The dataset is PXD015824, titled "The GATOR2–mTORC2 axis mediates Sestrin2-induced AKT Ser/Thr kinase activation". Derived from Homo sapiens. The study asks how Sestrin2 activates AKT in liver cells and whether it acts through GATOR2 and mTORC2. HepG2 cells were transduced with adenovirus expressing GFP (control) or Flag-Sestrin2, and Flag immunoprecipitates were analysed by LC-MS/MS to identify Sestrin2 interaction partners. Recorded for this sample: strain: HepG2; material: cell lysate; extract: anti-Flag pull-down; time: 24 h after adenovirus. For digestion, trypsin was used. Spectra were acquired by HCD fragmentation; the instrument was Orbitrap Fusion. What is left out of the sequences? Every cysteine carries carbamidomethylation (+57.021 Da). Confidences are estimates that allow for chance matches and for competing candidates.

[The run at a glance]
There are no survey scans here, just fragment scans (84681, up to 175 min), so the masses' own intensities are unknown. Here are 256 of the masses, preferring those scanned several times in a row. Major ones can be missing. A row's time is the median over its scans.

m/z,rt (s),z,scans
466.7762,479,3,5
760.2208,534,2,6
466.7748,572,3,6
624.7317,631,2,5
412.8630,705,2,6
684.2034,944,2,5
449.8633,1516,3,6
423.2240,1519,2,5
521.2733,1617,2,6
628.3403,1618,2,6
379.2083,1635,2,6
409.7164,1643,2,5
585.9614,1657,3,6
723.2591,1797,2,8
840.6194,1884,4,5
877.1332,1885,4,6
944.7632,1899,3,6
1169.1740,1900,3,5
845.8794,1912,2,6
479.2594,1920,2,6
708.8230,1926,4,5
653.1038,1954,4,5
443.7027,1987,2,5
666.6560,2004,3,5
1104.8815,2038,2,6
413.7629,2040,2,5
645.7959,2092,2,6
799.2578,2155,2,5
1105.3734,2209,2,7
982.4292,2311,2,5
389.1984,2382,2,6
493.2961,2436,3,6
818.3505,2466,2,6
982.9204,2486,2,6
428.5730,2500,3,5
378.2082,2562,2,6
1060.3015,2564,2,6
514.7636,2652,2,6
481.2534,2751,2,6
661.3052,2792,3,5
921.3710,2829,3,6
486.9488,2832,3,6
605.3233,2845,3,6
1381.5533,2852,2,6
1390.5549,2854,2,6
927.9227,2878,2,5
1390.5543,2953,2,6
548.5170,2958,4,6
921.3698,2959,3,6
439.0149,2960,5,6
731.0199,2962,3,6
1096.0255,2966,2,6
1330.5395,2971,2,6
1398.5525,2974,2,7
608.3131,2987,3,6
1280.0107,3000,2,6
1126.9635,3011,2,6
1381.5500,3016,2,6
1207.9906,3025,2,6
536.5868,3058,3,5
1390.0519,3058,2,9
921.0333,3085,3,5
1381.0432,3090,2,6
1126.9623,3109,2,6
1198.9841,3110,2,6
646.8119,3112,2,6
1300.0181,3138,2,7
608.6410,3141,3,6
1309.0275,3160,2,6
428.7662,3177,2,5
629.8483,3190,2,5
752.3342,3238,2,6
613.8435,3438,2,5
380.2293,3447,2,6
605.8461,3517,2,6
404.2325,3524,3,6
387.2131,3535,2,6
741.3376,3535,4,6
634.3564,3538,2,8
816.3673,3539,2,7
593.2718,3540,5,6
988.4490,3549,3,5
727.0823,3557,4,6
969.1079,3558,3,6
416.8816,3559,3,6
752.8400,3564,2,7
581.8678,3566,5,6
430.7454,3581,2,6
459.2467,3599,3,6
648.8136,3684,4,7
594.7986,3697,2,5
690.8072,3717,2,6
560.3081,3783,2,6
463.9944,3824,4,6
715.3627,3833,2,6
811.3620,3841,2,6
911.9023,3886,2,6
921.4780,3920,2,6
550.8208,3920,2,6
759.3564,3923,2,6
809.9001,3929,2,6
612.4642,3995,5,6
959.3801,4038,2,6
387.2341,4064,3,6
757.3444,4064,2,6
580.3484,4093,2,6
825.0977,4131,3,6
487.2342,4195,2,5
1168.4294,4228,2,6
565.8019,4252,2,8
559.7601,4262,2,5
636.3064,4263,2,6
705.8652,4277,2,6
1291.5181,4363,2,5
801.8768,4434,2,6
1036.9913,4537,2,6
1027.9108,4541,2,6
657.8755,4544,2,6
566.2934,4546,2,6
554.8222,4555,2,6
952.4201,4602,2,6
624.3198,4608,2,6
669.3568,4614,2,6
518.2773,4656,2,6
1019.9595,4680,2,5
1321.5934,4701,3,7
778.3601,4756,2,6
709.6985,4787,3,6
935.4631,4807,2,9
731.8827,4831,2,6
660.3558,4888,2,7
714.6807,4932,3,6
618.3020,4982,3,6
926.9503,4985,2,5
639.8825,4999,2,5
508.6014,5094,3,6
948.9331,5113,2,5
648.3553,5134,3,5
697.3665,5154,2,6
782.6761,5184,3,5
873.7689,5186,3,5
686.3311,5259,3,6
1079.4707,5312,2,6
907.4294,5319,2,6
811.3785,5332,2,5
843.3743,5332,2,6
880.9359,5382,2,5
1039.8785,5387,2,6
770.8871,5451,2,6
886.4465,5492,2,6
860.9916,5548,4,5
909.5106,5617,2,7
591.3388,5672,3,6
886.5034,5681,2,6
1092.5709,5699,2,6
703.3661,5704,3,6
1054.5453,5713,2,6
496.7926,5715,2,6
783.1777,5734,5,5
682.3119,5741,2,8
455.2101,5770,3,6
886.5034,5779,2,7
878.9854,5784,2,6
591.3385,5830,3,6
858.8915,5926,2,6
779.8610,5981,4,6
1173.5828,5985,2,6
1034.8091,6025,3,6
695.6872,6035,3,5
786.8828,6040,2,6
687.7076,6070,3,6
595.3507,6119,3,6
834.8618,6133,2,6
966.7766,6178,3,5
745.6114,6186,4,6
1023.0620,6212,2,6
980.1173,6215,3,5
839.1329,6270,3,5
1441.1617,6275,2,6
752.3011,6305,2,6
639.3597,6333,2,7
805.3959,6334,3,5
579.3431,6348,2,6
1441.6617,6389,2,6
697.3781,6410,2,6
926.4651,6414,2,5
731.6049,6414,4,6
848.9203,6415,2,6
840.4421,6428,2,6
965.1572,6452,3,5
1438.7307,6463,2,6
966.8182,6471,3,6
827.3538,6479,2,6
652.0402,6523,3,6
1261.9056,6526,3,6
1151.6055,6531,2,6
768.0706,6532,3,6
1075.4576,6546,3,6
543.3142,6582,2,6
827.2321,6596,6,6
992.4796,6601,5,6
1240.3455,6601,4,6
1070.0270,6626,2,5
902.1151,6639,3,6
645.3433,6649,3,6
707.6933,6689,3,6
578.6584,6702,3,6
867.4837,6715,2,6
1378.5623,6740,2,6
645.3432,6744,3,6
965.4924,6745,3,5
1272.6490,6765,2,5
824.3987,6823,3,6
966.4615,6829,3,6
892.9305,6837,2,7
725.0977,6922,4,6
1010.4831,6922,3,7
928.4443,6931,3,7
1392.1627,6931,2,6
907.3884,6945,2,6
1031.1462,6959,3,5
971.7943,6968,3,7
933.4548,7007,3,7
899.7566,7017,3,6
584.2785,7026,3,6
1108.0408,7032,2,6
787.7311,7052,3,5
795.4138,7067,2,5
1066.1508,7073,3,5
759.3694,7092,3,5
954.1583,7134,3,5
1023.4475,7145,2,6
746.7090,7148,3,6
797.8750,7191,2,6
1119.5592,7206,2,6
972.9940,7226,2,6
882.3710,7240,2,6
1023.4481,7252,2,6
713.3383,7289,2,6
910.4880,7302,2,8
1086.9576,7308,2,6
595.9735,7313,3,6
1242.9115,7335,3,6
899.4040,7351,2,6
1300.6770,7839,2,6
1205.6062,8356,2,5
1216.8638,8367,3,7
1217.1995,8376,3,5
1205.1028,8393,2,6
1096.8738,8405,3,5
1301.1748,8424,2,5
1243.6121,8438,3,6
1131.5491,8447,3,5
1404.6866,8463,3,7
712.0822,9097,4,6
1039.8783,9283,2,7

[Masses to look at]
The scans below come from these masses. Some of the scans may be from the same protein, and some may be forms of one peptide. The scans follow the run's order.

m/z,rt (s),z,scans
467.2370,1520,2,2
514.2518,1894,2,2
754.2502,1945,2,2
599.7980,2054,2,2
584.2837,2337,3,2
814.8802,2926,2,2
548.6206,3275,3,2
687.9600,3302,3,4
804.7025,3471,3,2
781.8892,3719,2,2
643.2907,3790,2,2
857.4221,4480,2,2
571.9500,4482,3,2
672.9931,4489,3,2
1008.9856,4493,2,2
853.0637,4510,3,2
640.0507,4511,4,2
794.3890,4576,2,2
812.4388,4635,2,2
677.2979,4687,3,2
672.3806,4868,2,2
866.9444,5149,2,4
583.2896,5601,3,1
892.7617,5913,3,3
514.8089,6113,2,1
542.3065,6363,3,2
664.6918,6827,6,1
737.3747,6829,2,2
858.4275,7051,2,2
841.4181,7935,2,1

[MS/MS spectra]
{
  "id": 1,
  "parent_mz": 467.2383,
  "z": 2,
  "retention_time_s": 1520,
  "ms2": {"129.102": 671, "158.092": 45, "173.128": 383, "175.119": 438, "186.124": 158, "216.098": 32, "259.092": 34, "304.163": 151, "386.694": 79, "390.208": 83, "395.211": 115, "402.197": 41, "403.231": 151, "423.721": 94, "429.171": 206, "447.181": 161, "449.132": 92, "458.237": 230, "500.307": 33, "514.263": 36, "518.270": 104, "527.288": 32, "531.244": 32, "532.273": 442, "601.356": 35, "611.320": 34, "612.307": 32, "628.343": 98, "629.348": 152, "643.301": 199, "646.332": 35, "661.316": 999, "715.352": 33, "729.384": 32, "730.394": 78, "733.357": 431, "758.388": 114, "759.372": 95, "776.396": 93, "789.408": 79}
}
Peak labels: y1-NH3 158.09, y1 175.12, int GK 186.12, int EE 259.09, y6-NH3^2 386.69, y6^2 395.21, b4 402.20, y3 403.23, y7^2 423.72, precursor-H2O^2 458.24, y4-H2O 514.26, b5 531.24, y4 532.27, y5-H2O 643.30, y5 661.32, y6 789.41
Candidate peptides:
  SGKEELDR, 0.90
Protein: Golgin subfamily A member 3 (GOLGA3, Q08378)

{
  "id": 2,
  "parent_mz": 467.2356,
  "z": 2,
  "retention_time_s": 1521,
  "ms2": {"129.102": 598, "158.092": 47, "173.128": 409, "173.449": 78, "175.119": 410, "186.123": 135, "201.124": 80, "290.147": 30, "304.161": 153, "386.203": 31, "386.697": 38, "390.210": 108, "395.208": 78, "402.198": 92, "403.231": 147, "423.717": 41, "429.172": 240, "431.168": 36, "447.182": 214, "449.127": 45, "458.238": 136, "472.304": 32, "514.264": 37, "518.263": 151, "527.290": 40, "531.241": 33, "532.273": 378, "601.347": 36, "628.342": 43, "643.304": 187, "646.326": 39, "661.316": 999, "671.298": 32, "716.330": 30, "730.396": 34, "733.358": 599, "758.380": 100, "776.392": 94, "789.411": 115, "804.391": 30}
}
The same precursor as scan 1 and at about the same time. The peaks in common include scan 1's b5, y1, y3, y4, y5, y6, y6^2 and y7^2.
Peak labels: y1-NH3 158.09, y1 175.12, int GK 186.12, y2 290.15, y3-NH3 386.20, y6-NH3^2 386.70, y6^2 395.21, b4 402.20, y3 403.23, y7^2 423.72, y4-H2O 514.26, b5 531.24, y4 532.27, y5-H2O 643.30, y5 661.32, y6 789.41
Candidate peptides:
  SGKEELDR, 0.99
Protein: Golgin subfamily A member 3 (GOLGA3, Q08378)

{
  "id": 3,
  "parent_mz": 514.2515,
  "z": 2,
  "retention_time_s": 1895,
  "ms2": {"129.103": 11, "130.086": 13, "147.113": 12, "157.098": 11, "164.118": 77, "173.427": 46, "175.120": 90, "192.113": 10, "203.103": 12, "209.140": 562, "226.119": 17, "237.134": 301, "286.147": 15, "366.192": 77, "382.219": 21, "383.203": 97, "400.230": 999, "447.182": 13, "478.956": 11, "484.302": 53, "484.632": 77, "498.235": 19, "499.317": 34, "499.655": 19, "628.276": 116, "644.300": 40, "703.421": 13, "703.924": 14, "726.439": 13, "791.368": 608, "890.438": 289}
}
Peak labels: y1 175.12, a2 209.14, int PQ 226.12, b2 237.13, y2-NH3 286.15, b3-H2O 366.19, y3-H2O 382.22, y3-NH3 383.20, y3 400.23, y4-NH3 498.24, b5 628.28, y5 644.30, y6 791.37, y7 890.44
Candidate peptides:
  HVFEDPQR, 0.99
Protein: Retrotransposon-derived protein PEG10 (PEG10, Q86TG7)

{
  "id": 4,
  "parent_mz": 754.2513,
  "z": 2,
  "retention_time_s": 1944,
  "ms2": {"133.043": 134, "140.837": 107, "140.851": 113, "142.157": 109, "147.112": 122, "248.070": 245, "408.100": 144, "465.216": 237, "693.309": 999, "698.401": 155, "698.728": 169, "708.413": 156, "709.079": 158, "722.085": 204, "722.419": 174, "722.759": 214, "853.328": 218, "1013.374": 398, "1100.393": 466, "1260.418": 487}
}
Peak labels: immonium C(cam) 133.04, y1 147.11, b2 248.07, b3 408.10, y4 465.22, y6 693.31, y7 853.33, y8 1013.37, y9 1100.39, y10 1260.42
Candidate peptides:
  SCCSCCPMSCAK, 0.99
Protein: Metallothionein-1A (MT1A, P04731)

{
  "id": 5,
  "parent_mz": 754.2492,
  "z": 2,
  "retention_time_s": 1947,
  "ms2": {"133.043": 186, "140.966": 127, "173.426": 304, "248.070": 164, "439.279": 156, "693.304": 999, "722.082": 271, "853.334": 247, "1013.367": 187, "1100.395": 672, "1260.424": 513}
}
The same precursor as scan 4 and at about the same time. The peaks in common include that scan's b2, y6, y7, y8, y9 and y10.
Peak labels: immonium C(cam) 133.04, b2 248.07, y6 693.30, y7 853.33, y8 1013.37, y9 1100.40, y10 1260.42
Candidate peptides:
  SCCSCCPMSCAK, 0.90
Protein: Metallothionein-1A (MT1A, P04731)

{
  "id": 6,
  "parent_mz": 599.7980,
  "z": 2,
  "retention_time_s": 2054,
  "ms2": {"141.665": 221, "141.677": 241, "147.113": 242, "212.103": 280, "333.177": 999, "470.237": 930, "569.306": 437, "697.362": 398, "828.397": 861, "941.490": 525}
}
Peak labels: y1 147.11, y3 333.18, y4 470.24, y5 569.31, y6 697.36, y7 828.40, y8 941.49
Candidate peptides:
  QELMQVHGEK, 0.99
Protein: Golgin subfamily A member 3 (GOLGA3, Q08378)

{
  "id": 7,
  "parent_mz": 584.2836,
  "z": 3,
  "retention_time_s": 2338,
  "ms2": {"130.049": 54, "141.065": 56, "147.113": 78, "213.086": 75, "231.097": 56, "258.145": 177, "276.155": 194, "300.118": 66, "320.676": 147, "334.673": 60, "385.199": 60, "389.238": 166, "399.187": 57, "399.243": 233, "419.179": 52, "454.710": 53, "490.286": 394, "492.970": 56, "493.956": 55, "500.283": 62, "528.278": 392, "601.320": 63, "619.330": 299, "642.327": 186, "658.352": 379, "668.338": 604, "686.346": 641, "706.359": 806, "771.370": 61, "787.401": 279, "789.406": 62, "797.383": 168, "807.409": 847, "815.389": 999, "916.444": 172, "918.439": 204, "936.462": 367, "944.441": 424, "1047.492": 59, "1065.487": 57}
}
Peak labels: y1 147.11, int TE-H2O 213.09, int TE 231.10, y2-H2O 258.15, y2 276.16, b6-H2O^2 334.67, y3 389.24, int TSET 419.18, y4 490.29, a4 500.28, b4 528.28, y5-H2O 601.32, y5 619.33, a6 658.35, b6-H2O 668.34, b6 686.35, y6 706.36, b7-H2O 797.38, y7 807.41, b7 815.39, y8-H2O 918.44, y9-H2O 1047.49, y9 1065.49
Candidate peptides:
  RLEEGTEETSETLEK, 0.99
Protein: Golgin subfamily A member 3 (GOLGA3, Q08378)

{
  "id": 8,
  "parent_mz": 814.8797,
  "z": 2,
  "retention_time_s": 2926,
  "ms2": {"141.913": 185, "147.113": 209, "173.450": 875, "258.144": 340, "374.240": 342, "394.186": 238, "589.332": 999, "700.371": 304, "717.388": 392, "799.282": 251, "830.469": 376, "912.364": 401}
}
Peak labels: y1 147.11, y2-NH3 258.14, y3 374.24, y5 589.33, y6-NH3 700.37, y6 717.39, b7 799.28, y7 830.47, b8 912.36
Candidate peptides:
  (pyro)-QSEENNNLQSQVQK, 0.90
Protein: Retrotransposon-derived protein PEG10 (PEG10, Q86TG7)

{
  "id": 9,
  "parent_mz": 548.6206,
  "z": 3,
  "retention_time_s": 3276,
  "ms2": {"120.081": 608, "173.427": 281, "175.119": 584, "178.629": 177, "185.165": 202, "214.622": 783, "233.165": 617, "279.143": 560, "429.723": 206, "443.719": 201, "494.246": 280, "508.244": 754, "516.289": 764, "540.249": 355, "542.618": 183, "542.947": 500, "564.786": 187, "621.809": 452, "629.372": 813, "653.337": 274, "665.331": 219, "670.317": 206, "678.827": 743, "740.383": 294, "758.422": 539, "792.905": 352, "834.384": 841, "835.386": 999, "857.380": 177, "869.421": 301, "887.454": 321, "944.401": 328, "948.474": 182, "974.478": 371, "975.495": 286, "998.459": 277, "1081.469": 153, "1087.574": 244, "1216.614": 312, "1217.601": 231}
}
Peak labels: y1 175.12, b3^2 214.62, b4^2 279.14, b7^2 443.72, b8^2 508.24, y4 516.29, b4-NH3 540.25, precursor-H2O^3 542.62, precursor-NH3^3 542.95, b9^2 564.79, b10^2 621.81, y5 629.37, b5-NH3 653.34, b11-NH3^2 670.32, b11^2 678.83, y6 758.42, y7 887.45, b8-NH3 998.46, y9 1087.57, y10 1216.61
Candidate peptides:
  RRDELSEEINNLR, 0.99
Protein: Retrotransposon-derived protein PEG10 (PEG10, Q86TG7)

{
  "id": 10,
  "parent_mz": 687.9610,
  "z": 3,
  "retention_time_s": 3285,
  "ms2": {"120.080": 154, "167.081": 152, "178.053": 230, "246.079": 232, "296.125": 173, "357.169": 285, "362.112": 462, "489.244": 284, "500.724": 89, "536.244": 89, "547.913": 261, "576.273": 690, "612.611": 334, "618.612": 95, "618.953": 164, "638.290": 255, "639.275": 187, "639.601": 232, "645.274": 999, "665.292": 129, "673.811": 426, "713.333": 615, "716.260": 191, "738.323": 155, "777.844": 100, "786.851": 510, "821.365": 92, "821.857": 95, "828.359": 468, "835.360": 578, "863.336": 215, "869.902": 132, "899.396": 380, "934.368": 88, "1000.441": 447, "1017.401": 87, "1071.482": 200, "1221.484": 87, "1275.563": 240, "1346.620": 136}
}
Peak labels: immonium F 120.08, y8^2 500.72, y10^2 639.28, b13^2 828.36, b7 899.40, y8 1000.44
Candidate peptides:
  SHYLM(ox)HNYPAFMM(ox)EMK, 0.30
  SHYLM(ox)HNYPAFM(ox)MEMK, 0.30
  SHYLM(ox)HNYPAFMMEM(ox)K, 0.20
  anything else, 0.20
Protein: Retrotransposon-derived protein PEG10 (PEG10, Q86TG7)

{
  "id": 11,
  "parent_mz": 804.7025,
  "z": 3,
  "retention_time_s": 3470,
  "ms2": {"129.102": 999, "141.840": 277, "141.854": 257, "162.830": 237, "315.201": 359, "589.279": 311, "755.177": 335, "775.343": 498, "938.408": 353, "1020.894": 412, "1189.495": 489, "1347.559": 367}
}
Peak labels: y1-H2O 129.10, y3 315.20, y5 589.28, y7 775.34, y8 938.41, y11 1189.50, y13 1347.56
Candidate peptides:
  KLNLCLYCGTGGHYADNCPAK, 0.90
Protein: Retrotransposon-derived protein PEG10 (PEG10, Q86TG7)

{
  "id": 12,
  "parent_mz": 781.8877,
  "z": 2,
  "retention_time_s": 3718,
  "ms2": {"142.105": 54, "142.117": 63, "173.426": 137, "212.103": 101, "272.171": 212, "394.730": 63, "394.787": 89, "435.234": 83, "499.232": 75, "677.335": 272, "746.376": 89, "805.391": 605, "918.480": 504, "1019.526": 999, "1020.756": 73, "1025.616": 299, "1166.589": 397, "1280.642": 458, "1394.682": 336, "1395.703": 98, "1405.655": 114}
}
Peak labels: int PN 212.10, y2 272.17, y3 435.23, y5 677.34, y12^2 746.38, y6 805.39, y7 918.48, y8 1019.53, y9 1166.59, y10 1280.64, y11 1394.68
Candidate peptides:
  APNNFTIQNQYPR, 0.99
Protein: Retrotransposon-derived protein PEG10 (PEG10, Q86TG7)

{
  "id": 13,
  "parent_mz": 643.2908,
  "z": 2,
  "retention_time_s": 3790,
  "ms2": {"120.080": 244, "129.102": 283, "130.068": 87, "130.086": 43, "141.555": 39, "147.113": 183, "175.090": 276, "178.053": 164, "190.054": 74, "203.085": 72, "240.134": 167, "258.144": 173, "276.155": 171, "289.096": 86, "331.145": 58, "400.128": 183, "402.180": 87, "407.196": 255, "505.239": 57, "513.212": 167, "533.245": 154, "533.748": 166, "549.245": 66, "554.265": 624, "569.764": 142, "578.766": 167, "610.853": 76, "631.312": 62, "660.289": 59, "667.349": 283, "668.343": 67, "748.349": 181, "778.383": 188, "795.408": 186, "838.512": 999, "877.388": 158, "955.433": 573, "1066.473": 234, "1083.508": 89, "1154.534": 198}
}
Peak labels: immonium F 120.08, y1-H2O 129.10, y1-NH3 130.09, y1 147.11, a2 175.09, b2 203.09, y2-H2O 258.14, y2 276.16, int QC 289.10, b3 331.15, int CQI 402.18, y3 407.20, y8-H2O^2 533.25, y8-H2O^2 M+1 533.75, int CQIF 549.25, y4 554.27, y5 667.35, y6-NH3 778.38, y6 795.41, y7 955.43, y8-NH3 1066.47, y9 1154.53
Candidate peptides:
  MAQCQIFMEK, 0.99
Protein: Retrotransposon-derived protein PEG10 (PEG10, Q86TG7)

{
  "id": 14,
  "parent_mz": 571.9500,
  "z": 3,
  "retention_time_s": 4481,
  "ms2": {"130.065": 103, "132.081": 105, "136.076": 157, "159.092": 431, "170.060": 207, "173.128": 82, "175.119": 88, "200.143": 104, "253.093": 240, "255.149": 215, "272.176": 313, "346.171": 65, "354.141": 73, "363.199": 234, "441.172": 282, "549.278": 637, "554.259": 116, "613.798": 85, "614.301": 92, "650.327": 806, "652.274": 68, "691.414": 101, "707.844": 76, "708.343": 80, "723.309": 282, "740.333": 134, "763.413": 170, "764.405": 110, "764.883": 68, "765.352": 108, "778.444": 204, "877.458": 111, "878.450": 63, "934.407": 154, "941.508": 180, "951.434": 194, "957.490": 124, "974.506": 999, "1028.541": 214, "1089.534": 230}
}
Peak labels: immonium W 159.09, y1 175.12, int HD 253.09, a2 272.18, y3-NH3 346.17, int THD 354.14, y3 363.20, int STHD 441.17, y4 549.28, y10^2 613.80, y10^2 M+1 614.30, y5 650.33, y12^2 707.84, y12^2 M+1 708.34, b6 740.33, y6 763.41, y7 877.46, b8-NH3 934.41, b8 951.43, y8-NH3 957.49, y8 974.51, y9 1089.53
Candidate peptides:
  WLSTHDPNITWSTR, 0.99
Protein: Retrotransposon-derived protein PEG10 (PEG10, Q86TG7)
Further peaks fit a co-eluting peptide: ISYSGQFLVK (2+), giving y6 691.41, y7 778.44, y8 941.51, y9 1028.54

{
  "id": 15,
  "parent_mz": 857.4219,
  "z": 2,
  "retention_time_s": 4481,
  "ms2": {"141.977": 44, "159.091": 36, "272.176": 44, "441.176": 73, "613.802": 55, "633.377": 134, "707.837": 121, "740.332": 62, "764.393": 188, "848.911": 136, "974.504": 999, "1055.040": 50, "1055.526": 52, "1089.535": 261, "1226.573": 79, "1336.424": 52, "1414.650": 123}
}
Same neutral mass as scan 14, in a different charge state and at about the same time. Recurring here: that scan's b6, y8, y9, y10^2 and y12^2.
Peak labels: immonium W 159.09, a2 272.18, y10^2 613.80, y12^2 707.84, b6 740.33, y13^2 764.39, precursor-NH3^2 848.91, y8 974.50, y9 1089.54, y10 1226.57, y12 1414.65
Candidate peptides:
  WLSTHDPNITWSTR, 0.90
Protein: Retrotransposon-derived protein PEG10 (PEG10, Q86TG7)

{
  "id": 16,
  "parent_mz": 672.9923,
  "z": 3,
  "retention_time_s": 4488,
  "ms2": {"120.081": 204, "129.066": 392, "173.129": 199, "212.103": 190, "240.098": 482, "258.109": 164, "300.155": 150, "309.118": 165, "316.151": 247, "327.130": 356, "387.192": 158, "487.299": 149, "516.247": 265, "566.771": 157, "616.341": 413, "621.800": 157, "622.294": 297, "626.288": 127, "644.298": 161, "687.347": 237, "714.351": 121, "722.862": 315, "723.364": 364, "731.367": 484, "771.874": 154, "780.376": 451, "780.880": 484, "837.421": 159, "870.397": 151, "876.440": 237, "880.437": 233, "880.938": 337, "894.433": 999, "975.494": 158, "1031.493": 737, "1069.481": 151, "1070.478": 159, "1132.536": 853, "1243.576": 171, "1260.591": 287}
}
Peak labels: b2-H2O 240.10, b2 258.11, int LDA 300.16, int SLD 316.15, b3-H2O 327.13, y4 487.30, y8^2 516.25, y9^2 566.77, y5 616.34, y10-H2O^2 621.80, y10-NH3^2 622.29, b6 644.30, y11^2 687.35, y6-NH3 714.35, y12^2 722.86, y12^2 M+1 723.36, y6 731.37, y13^2 780.38, y13^2 M+1 780.88, y15^2 880.44, y15^2 M+1 880.94, y7 894.43, y8 1031.49, y9 1132.54, y10-NH3 1243.58, y10 1260.59
Candidate peptides:
  EQSLDALQTHYDELQAR, 0.99
Protein: Golgin subfamily A member 3 (GOLGA3, Q08378)

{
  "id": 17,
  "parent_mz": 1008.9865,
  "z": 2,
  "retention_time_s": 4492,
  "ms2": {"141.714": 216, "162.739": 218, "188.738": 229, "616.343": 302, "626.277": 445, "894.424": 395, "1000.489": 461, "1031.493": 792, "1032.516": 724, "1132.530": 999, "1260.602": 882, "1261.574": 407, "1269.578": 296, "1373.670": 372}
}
The same neutral mass as scan 16, in a different charge state and at about the same time. Recurring here: scan 16's y5, y7, y8, y9 and y10.
Peak labels: y5 616.34, b6-H2O 626.28, y7 894.42, precursor-NH3^2 1000.49, y8 1031.49, y9 1132.53, y10 1260.60, b11-NH3 1269.58, y11 1373.67
Candidate peptides:
  EQSLDALQTHYDELQAR, 0.90
Protein: Golgin subfamily A member 3 (GOLGA3, Q08378)

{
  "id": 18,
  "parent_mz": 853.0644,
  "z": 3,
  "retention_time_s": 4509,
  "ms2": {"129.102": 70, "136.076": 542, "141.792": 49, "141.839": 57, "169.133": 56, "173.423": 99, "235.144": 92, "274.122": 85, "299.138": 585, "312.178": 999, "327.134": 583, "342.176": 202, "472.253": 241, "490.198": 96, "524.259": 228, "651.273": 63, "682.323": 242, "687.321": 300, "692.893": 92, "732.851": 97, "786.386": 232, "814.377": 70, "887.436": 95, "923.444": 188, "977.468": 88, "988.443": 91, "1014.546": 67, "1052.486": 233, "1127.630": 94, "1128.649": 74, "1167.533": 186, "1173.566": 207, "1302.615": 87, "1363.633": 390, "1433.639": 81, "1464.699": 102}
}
Peak labels: immonium Y 136.08, a2 299.14, y2 312.18, b2 327.13, int VQN 342.18, b3 490.20, y4 524.26, y11^2 682.32, y5 687.32, y12^2 732.85, y6 786.39, y13^2 814.38, y7 923.44, y8 1052.49, y9 1167.53, y11 1363.63, y12 1464.70
Candidate peptides:
  YYYVQNVYTPVDEHVYPDHR, 0.99
Protein: Retrotransposon-derived protein PEG10 (PEG10, Q86TG7)

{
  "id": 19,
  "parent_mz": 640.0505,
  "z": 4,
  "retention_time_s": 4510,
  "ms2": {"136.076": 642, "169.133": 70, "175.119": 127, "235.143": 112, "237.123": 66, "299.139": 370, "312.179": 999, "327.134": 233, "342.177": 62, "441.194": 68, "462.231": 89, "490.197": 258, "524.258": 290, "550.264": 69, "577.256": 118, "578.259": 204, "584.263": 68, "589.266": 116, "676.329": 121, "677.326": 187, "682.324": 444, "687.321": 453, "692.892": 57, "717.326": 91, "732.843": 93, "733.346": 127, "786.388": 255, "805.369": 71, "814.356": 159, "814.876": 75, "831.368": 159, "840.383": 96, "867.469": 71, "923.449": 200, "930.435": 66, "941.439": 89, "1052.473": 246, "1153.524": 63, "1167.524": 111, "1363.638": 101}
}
Same neutral mass as scan 18, at another charge and at about the same time. Shared peaks include scan 18's y4, y5, y6, y7, y9, y11, y11^2 and y12^2.
Peak labels: immonium Y 136.08, y1 175.12, a2 299.14, y2 312.18, b2 327.13, int VQN 342.18, y7^2 462.23, b3 490.20, y4 524.26, int PVDEH 578.26, y9^2 584.26, b4 589.27, int PVDEHV 677.33, y11^2 682.32, y5 687.32, b5 717.33, y12^2 732.84, y12^2 M+1 733.35, y6 786.39, y13-H2O^2 805.37, b6 831.37, y7 923.45, b7 930.44, y9 1167.52, y11 1363.64
Candidate peptides:
  YYYVQNVYTPVDEHVYPDHR, 0.99
Protein: Retrotransposon-derived protein PEG10 (PEG10, Q86TG7)

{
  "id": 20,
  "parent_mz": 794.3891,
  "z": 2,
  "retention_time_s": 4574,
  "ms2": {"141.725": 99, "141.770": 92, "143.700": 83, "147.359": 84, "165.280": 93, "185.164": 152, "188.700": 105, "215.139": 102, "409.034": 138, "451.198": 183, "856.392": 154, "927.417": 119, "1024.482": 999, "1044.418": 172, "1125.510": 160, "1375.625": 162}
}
Peak labels: a2 185.16, y4 451.20, y7 856.39, y8 927.42, y9 1024.48, y10 1125.51, y12 1375.63
Candidate peptides:
  LVSYTPAYLEGSCK, 0.90
Protein: F-box only protein 5 (FBXO5, Q9UKT4)

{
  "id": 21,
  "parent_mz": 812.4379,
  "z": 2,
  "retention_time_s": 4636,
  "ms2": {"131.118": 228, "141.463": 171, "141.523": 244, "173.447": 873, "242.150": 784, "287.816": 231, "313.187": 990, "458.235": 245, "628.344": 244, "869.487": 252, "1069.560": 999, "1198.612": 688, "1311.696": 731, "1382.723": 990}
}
Peak labels: b2 242.15, b3 313.19, y4 458.24, y6 628.34, y8 869.49, y10 1069.56, y11 1198.61, y12 1311.70, y13 1382.72
Candidate peptides:
  IQALEAELQAVSHSK, 0.99
Protein: Golgin subfamily A member 3 (GOLGA3, Q08378)

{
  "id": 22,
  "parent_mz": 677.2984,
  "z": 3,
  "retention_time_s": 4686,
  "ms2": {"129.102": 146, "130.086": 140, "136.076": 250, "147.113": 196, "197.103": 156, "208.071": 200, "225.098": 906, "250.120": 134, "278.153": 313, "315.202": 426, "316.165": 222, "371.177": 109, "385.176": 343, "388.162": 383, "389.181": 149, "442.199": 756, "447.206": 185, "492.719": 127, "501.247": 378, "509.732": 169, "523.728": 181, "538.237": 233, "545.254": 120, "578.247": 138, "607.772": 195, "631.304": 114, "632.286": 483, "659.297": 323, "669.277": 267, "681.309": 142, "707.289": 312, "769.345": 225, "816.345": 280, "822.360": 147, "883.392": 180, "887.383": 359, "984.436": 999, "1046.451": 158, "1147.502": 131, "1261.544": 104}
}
Peak labels: y1-H2O 129.10, y1-NH3 130.09, immonium Y 136.08, y1 147.11, a2 197.10, b2 225.10, y2 278.15, int PAF 316.17, b6^2 385.18, b3 388.16, y3-H2O 389.18, b7^2 442.20, int PAFM 447.21, y8^2 492.72, b4 501.25, b8^2 523.73, y4 538.24, int HYLM 545.25, int PAFMM 578.25, b10^2 607.77, b5 632.29, y5 669.28, b11^2 681.31, int PAFMME 707.29, b6 769.35, y6 816.35, b7 883.39, y7 887.38, y8 984.44, b8 1046.45, y9 1147.50, y10 1261.54
Candidate peptides:
  SHYLMHNYPAFMMEMK, 0.99
Protein: Retrotransposon-derived protein PEG10 (PEG10, Q86TG7)

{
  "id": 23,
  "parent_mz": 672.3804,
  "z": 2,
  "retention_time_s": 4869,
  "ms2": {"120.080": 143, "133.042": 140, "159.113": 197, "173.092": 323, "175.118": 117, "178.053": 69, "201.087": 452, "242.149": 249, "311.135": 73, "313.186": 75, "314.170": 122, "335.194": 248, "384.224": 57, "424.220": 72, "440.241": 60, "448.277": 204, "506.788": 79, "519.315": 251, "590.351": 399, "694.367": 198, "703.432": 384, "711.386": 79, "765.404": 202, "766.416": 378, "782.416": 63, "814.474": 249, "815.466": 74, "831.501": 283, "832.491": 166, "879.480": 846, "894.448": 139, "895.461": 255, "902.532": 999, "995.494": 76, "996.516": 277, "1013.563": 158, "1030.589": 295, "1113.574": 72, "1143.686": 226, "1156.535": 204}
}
Peak labels: a2 173.09, b2 201.09, int LQ 242.15, int LQA 313.19, b3 314.17, y3 335.19, int AQLA 384.22, b4-H2O 424.22, y4 448.28, y10-H2O^2 506.79, y5 519.32, y6 590.35, y7 703.43, y8-NH3 814.47, y8 831.50, y9 902.53, y10-NH3 1013.56, y10 1030.59, y11 1143.69
Candidate peptides:
  AELQAQLAALSTK, 0.99
Protein: Golgin subfamily A member 3 (GOLGA3, Q08378)

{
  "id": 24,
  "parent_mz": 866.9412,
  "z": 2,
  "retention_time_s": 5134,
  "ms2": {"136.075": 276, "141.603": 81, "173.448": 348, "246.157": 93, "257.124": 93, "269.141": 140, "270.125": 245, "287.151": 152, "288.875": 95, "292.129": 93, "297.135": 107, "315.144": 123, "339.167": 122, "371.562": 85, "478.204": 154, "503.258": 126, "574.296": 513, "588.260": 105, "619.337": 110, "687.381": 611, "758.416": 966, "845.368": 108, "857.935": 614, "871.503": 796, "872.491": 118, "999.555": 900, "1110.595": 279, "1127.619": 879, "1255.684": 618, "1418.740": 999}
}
Peak labels: immonium Y 136.08, y2 246.16, int QQ 257.12, a2 287.15, int YQ 292.13, b2-H2O 297.14, b2 315.14, b3 478.20, y4 503.26, y5 574.30, b4-H2O 588.26, y11-H2O^2 619.34, y6 687.38, y7 758.42, b6-NH3 845.37, precursor-H2O^2 857.94, y8 871.50, y9 999.56, y10-NH3 1110.60, y10 1127.62, y11 1255.68, y12 1418.74
Candidate peptides:
  QWYQQQLALAQEAR, 0.99
Protein: Golgin subfamily A member 3 (GOLGA3, Q08378)

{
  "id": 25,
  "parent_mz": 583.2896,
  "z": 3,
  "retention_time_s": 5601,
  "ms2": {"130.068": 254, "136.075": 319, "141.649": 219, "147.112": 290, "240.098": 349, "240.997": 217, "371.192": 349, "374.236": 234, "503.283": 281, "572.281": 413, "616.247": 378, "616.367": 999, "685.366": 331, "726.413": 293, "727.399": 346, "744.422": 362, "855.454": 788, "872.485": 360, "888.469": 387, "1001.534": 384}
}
Peak labels: y1 147.11, int LEQ 371.19, y3 374.24, y4 503.28, b7-H2O 616.25, y5 616.37, y6-H2O 726.41, y6-NH3 727.40, y6 744.42, y7-NH3 855.45, y7 872.49, y8 1001.53
Candidate peptides:
  MADSAASLEQQLEQVK, 0.90
Protein: Golgin subfamily A member 3 (GOLGA3, Q08378)

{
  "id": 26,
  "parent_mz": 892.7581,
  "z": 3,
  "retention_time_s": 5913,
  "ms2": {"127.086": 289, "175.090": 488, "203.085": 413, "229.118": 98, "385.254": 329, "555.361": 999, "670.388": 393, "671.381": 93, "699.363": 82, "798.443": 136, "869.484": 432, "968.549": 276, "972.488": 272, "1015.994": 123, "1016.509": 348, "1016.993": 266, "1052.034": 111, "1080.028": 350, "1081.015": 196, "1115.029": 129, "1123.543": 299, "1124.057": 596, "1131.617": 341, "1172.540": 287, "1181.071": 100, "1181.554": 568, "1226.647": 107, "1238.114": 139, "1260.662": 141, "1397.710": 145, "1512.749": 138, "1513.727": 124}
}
Peak labels: a2 175.09, b2 203.09, int ID 229.12, y3 385.25, y5 555.36, y6 670.39, y12^2 699.36, y7 798.44, y8 869.48, y9 968.55, y17^2 972.49, y18^2 1015.99, y20^2 1080.03, y21-NH3^2 1115.03, y21^2 1123.54, y10 1131.62, y22-NH3^2 1172.54, y22^2 1181.07, y11 1260.66, y12 1397.71, y13 1512.75
Candidate peptides:
  AMIDSGASGNFIDHEYVAQN(deam)GIPLR, 0.90
Protein: Retrotransposon-derived protein PEG10 (PEG10, Q86TG7)

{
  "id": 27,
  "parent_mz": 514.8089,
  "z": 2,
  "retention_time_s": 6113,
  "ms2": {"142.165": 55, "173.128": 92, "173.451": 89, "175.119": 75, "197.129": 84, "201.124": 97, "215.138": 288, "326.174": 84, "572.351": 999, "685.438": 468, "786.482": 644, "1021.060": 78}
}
Peak labels: y1 175.12, a2 215.14, b3-H2O 326.17, y5 572.35, y6 685.44, y7 786.48
Candidate peptides:
  ELTLGNLLR, 0.99
Protein: Protein FAM83D (FAM83D, Q9H4H8)

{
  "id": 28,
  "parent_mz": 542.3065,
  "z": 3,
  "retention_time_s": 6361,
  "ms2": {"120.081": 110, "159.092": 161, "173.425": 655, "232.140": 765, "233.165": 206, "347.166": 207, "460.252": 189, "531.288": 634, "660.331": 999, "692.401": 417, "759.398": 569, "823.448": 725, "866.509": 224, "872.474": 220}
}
Peak labels: immonium W 159.09, y2 232.14, y3 347.17, y4 460.25, y5 531.29, y6 660.33, y7 759.40, b7 866.51, y8 872.47
Candidate peptides:
  IKDWPILVEAIDGR, 0.99
Protein: Retrotransposon-derived protein PEG10 (PEG10, Q86TG7)

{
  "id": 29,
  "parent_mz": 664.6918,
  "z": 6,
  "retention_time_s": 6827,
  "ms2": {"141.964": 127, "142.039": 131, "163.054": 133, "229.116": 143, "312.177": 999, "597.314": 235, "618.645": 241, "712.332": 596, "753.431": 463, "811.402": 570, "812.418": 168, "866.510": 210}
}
Peak labels: int VE 229.12, y2 312.18, y5 597.31, y6 712.33, b6 753.43, y7 811.40, b7 866.51
Candidate peptides:
  IKDWPILVEAIDGRPIASGPVVHETHDLIVDLGDHR, 0.60
  anything else, 0.40
Protein: Retrotransposon-derived protein PEG10 (PEG10, Q86TG7), if the peptide is right

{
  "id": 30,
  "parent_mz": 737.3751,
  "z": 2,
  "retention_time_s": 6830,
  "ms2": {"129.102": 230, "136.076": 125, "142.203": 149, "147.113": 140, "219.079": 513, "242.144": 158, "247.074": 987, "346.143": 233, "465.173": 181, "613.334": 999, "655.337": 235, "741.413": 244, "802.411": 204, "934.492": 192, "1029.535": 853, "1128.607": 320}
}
Peak labels: y1-H2O 129.10, y1 147.11, a2 219.08, b2 247.07, b3 346.14, y5 655.34, y6 802.41, y8 1029.54, y9 1128.61
Candidate peptides:
  DMVVNLFHELEK, 0.99
Protein: Tuftelin-interacting protein 11 (TFIP11, Q9UBB9)

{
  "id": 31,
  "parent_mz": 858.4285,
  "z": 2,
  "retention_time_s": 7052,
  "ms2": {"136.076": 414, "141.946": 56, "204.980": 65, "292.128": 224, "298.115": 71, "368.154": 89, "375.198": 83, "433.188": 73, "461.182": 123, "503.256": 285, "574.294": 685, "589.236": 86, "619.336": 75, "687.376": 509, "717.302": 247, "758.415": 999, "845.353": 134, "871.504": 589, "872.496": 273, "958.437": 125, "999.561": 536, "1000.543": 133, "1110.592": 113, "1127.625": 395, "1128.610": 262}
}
Compared with scan 24, the neutral mass is about 17.03 Da lighter. Shared peaks include scan 24's y4, y5, y6, y7, y8, y9 and y10. Moved by the same mass: scan 24's b2 to 298.12, b3 to 461.18.
Peak labels: immonium Y 136.08, int YQ 292.13, b2 298.12, y3 375.20, a3 433.19, b3 461.18, y4 503.26, y5 574.29, b4 589.24, y11-H2O^2 619.34, y6 687.38, b5 717.30, y7 758.42, b6 845.35, y8 871.50, b7 958.44, y9 999.56, y10-NH3 1110.59, y10 1127.63
Candidate peptides:
  (pyro)-QWYQQQLALAQEAR, 0.99
Protein: Golgin subfamily A member 3 (GOLGA3, Q08378)

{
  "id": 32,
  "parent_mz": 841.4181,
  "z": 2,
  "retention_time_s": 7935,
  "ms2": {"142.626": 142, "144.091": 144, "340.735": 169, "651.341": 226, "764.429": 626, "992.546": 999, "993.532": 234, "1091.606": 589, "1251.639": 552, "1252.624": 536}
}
Peak labels: y5 651.34, y6 764.43, y8 992.55, y9 1091.61, y10 1251.64
Candidate peptides:
  MGLECVDILSELFR, 0.90
Protein: F-box only protein 5 (FBXO5, Q9UKT4)

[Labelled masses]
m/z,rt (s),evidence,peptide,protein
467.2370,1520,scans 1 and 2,SGKEELDR,GOLGA3
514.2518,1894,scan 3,HVFEDPQR,PEG10
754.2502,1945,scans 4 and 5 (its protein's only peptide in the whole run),SCCSCCPMSCAK,MT1A (rests on one peptide)
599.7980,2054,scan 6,QELMQVHGEK,GOLGA3
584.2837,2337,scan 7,RLEEGTEETSETLEK,GOLGA3
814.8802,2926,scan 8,(pyro)-QSEENNNLQSQVQK,PEG10
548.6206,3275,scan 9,RRDELSEEINNLR,PEG10
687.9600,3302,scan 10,SHYLM(ox)HNYPAFMM(ox)EMK (site uncertain),PEG10
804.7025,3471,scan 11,KLNLCLYCGTGGHYADNCPAK,PEG10
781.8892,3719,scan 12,APNNFTIQNQYPR,PEG10
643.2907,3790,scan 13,MAQCQIFMEK,PEG10
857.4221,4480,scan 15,WLSTHDPNITWSTR,PEG10
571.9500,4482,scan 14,WLSTHDPNITWSTR,PEG10
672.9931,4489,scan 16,EQSLDALQTHYDELQAR,GOLGA3
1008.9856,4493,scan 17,EQSLDALQTHYDELQAR,GOLGA3
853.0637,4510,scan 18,YYYVQNVYTPVDEHVYPDHR,PEG10
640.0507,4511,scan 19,YYYVQNVYTPVDEHVYPDHR,PEG10
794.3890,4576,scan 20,LVSYTPAYLEGSCK,FBXO5
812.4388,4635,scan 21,IQALEAELQAVSHSK,GOLGA3
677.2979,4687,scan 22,SHYLMHNYPAFMMEMK,PEG10
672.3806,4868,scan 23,AELQAQLAALSTK,GOLGA3
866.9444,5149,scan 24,QWYQQQLALAQEAR,GOLGA3
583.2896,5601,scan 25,MADSAASLEQQLEQVK,GOLGA3
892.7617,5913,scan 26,AMIDSGASGNFIDHEYVAQN(deam)GIPLR,PEG10
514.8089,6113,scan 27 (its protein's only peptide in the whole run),ELTLGNLLR,FAM83D (rests on one peptide)
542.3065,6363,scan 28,IKDWPILVEAIDGR,PEG10
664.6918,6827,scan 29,IKDWPILVEAIDGRPIASGPVVHETHDLIVDLGDHR (uncertain),"PEG10, if the peptide is right"
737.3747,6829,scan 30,DMVVNLFHELEK,TFIP11
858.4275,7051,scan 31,(pyro)-QWYQQQLALAQEAR,GOLGA3
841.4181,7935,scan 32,MGLECVDILSELFR,FBXO5

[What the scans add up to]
- Scans 1, 2, 6, 7, 16, 17, 21, 23, 24, 25 and 31: 8 peptides of Golgin subfamily A member 3 (GOLGA3, Q08378). These scans cover residues 436-448, 576-589, 687-702, 737-753, 787-794, 798-812, 885-894 and 1044-1058 of its 1498 residues.
- Scans 3, 8, 9, 10, 11, 12, 13, 14, 15, 18, 19, 22, 26 and 28: 11 peptides of Retrotransposon-derived protein PEG10 (PEG10, Q86TG7). These scans cover residues 5-17, 23-36, 97-106, 140-163, 291-311, 367-405, 448-461, 508-527 and 599-611 of its 708 residues. Scan 29 may belong here too.
- Scans 20 and 32: 2 peptides of F-box only protein 5 (FBXO5, Q9UKT4). These scans cover residues 71-84 and 239-252 of its 447 residues.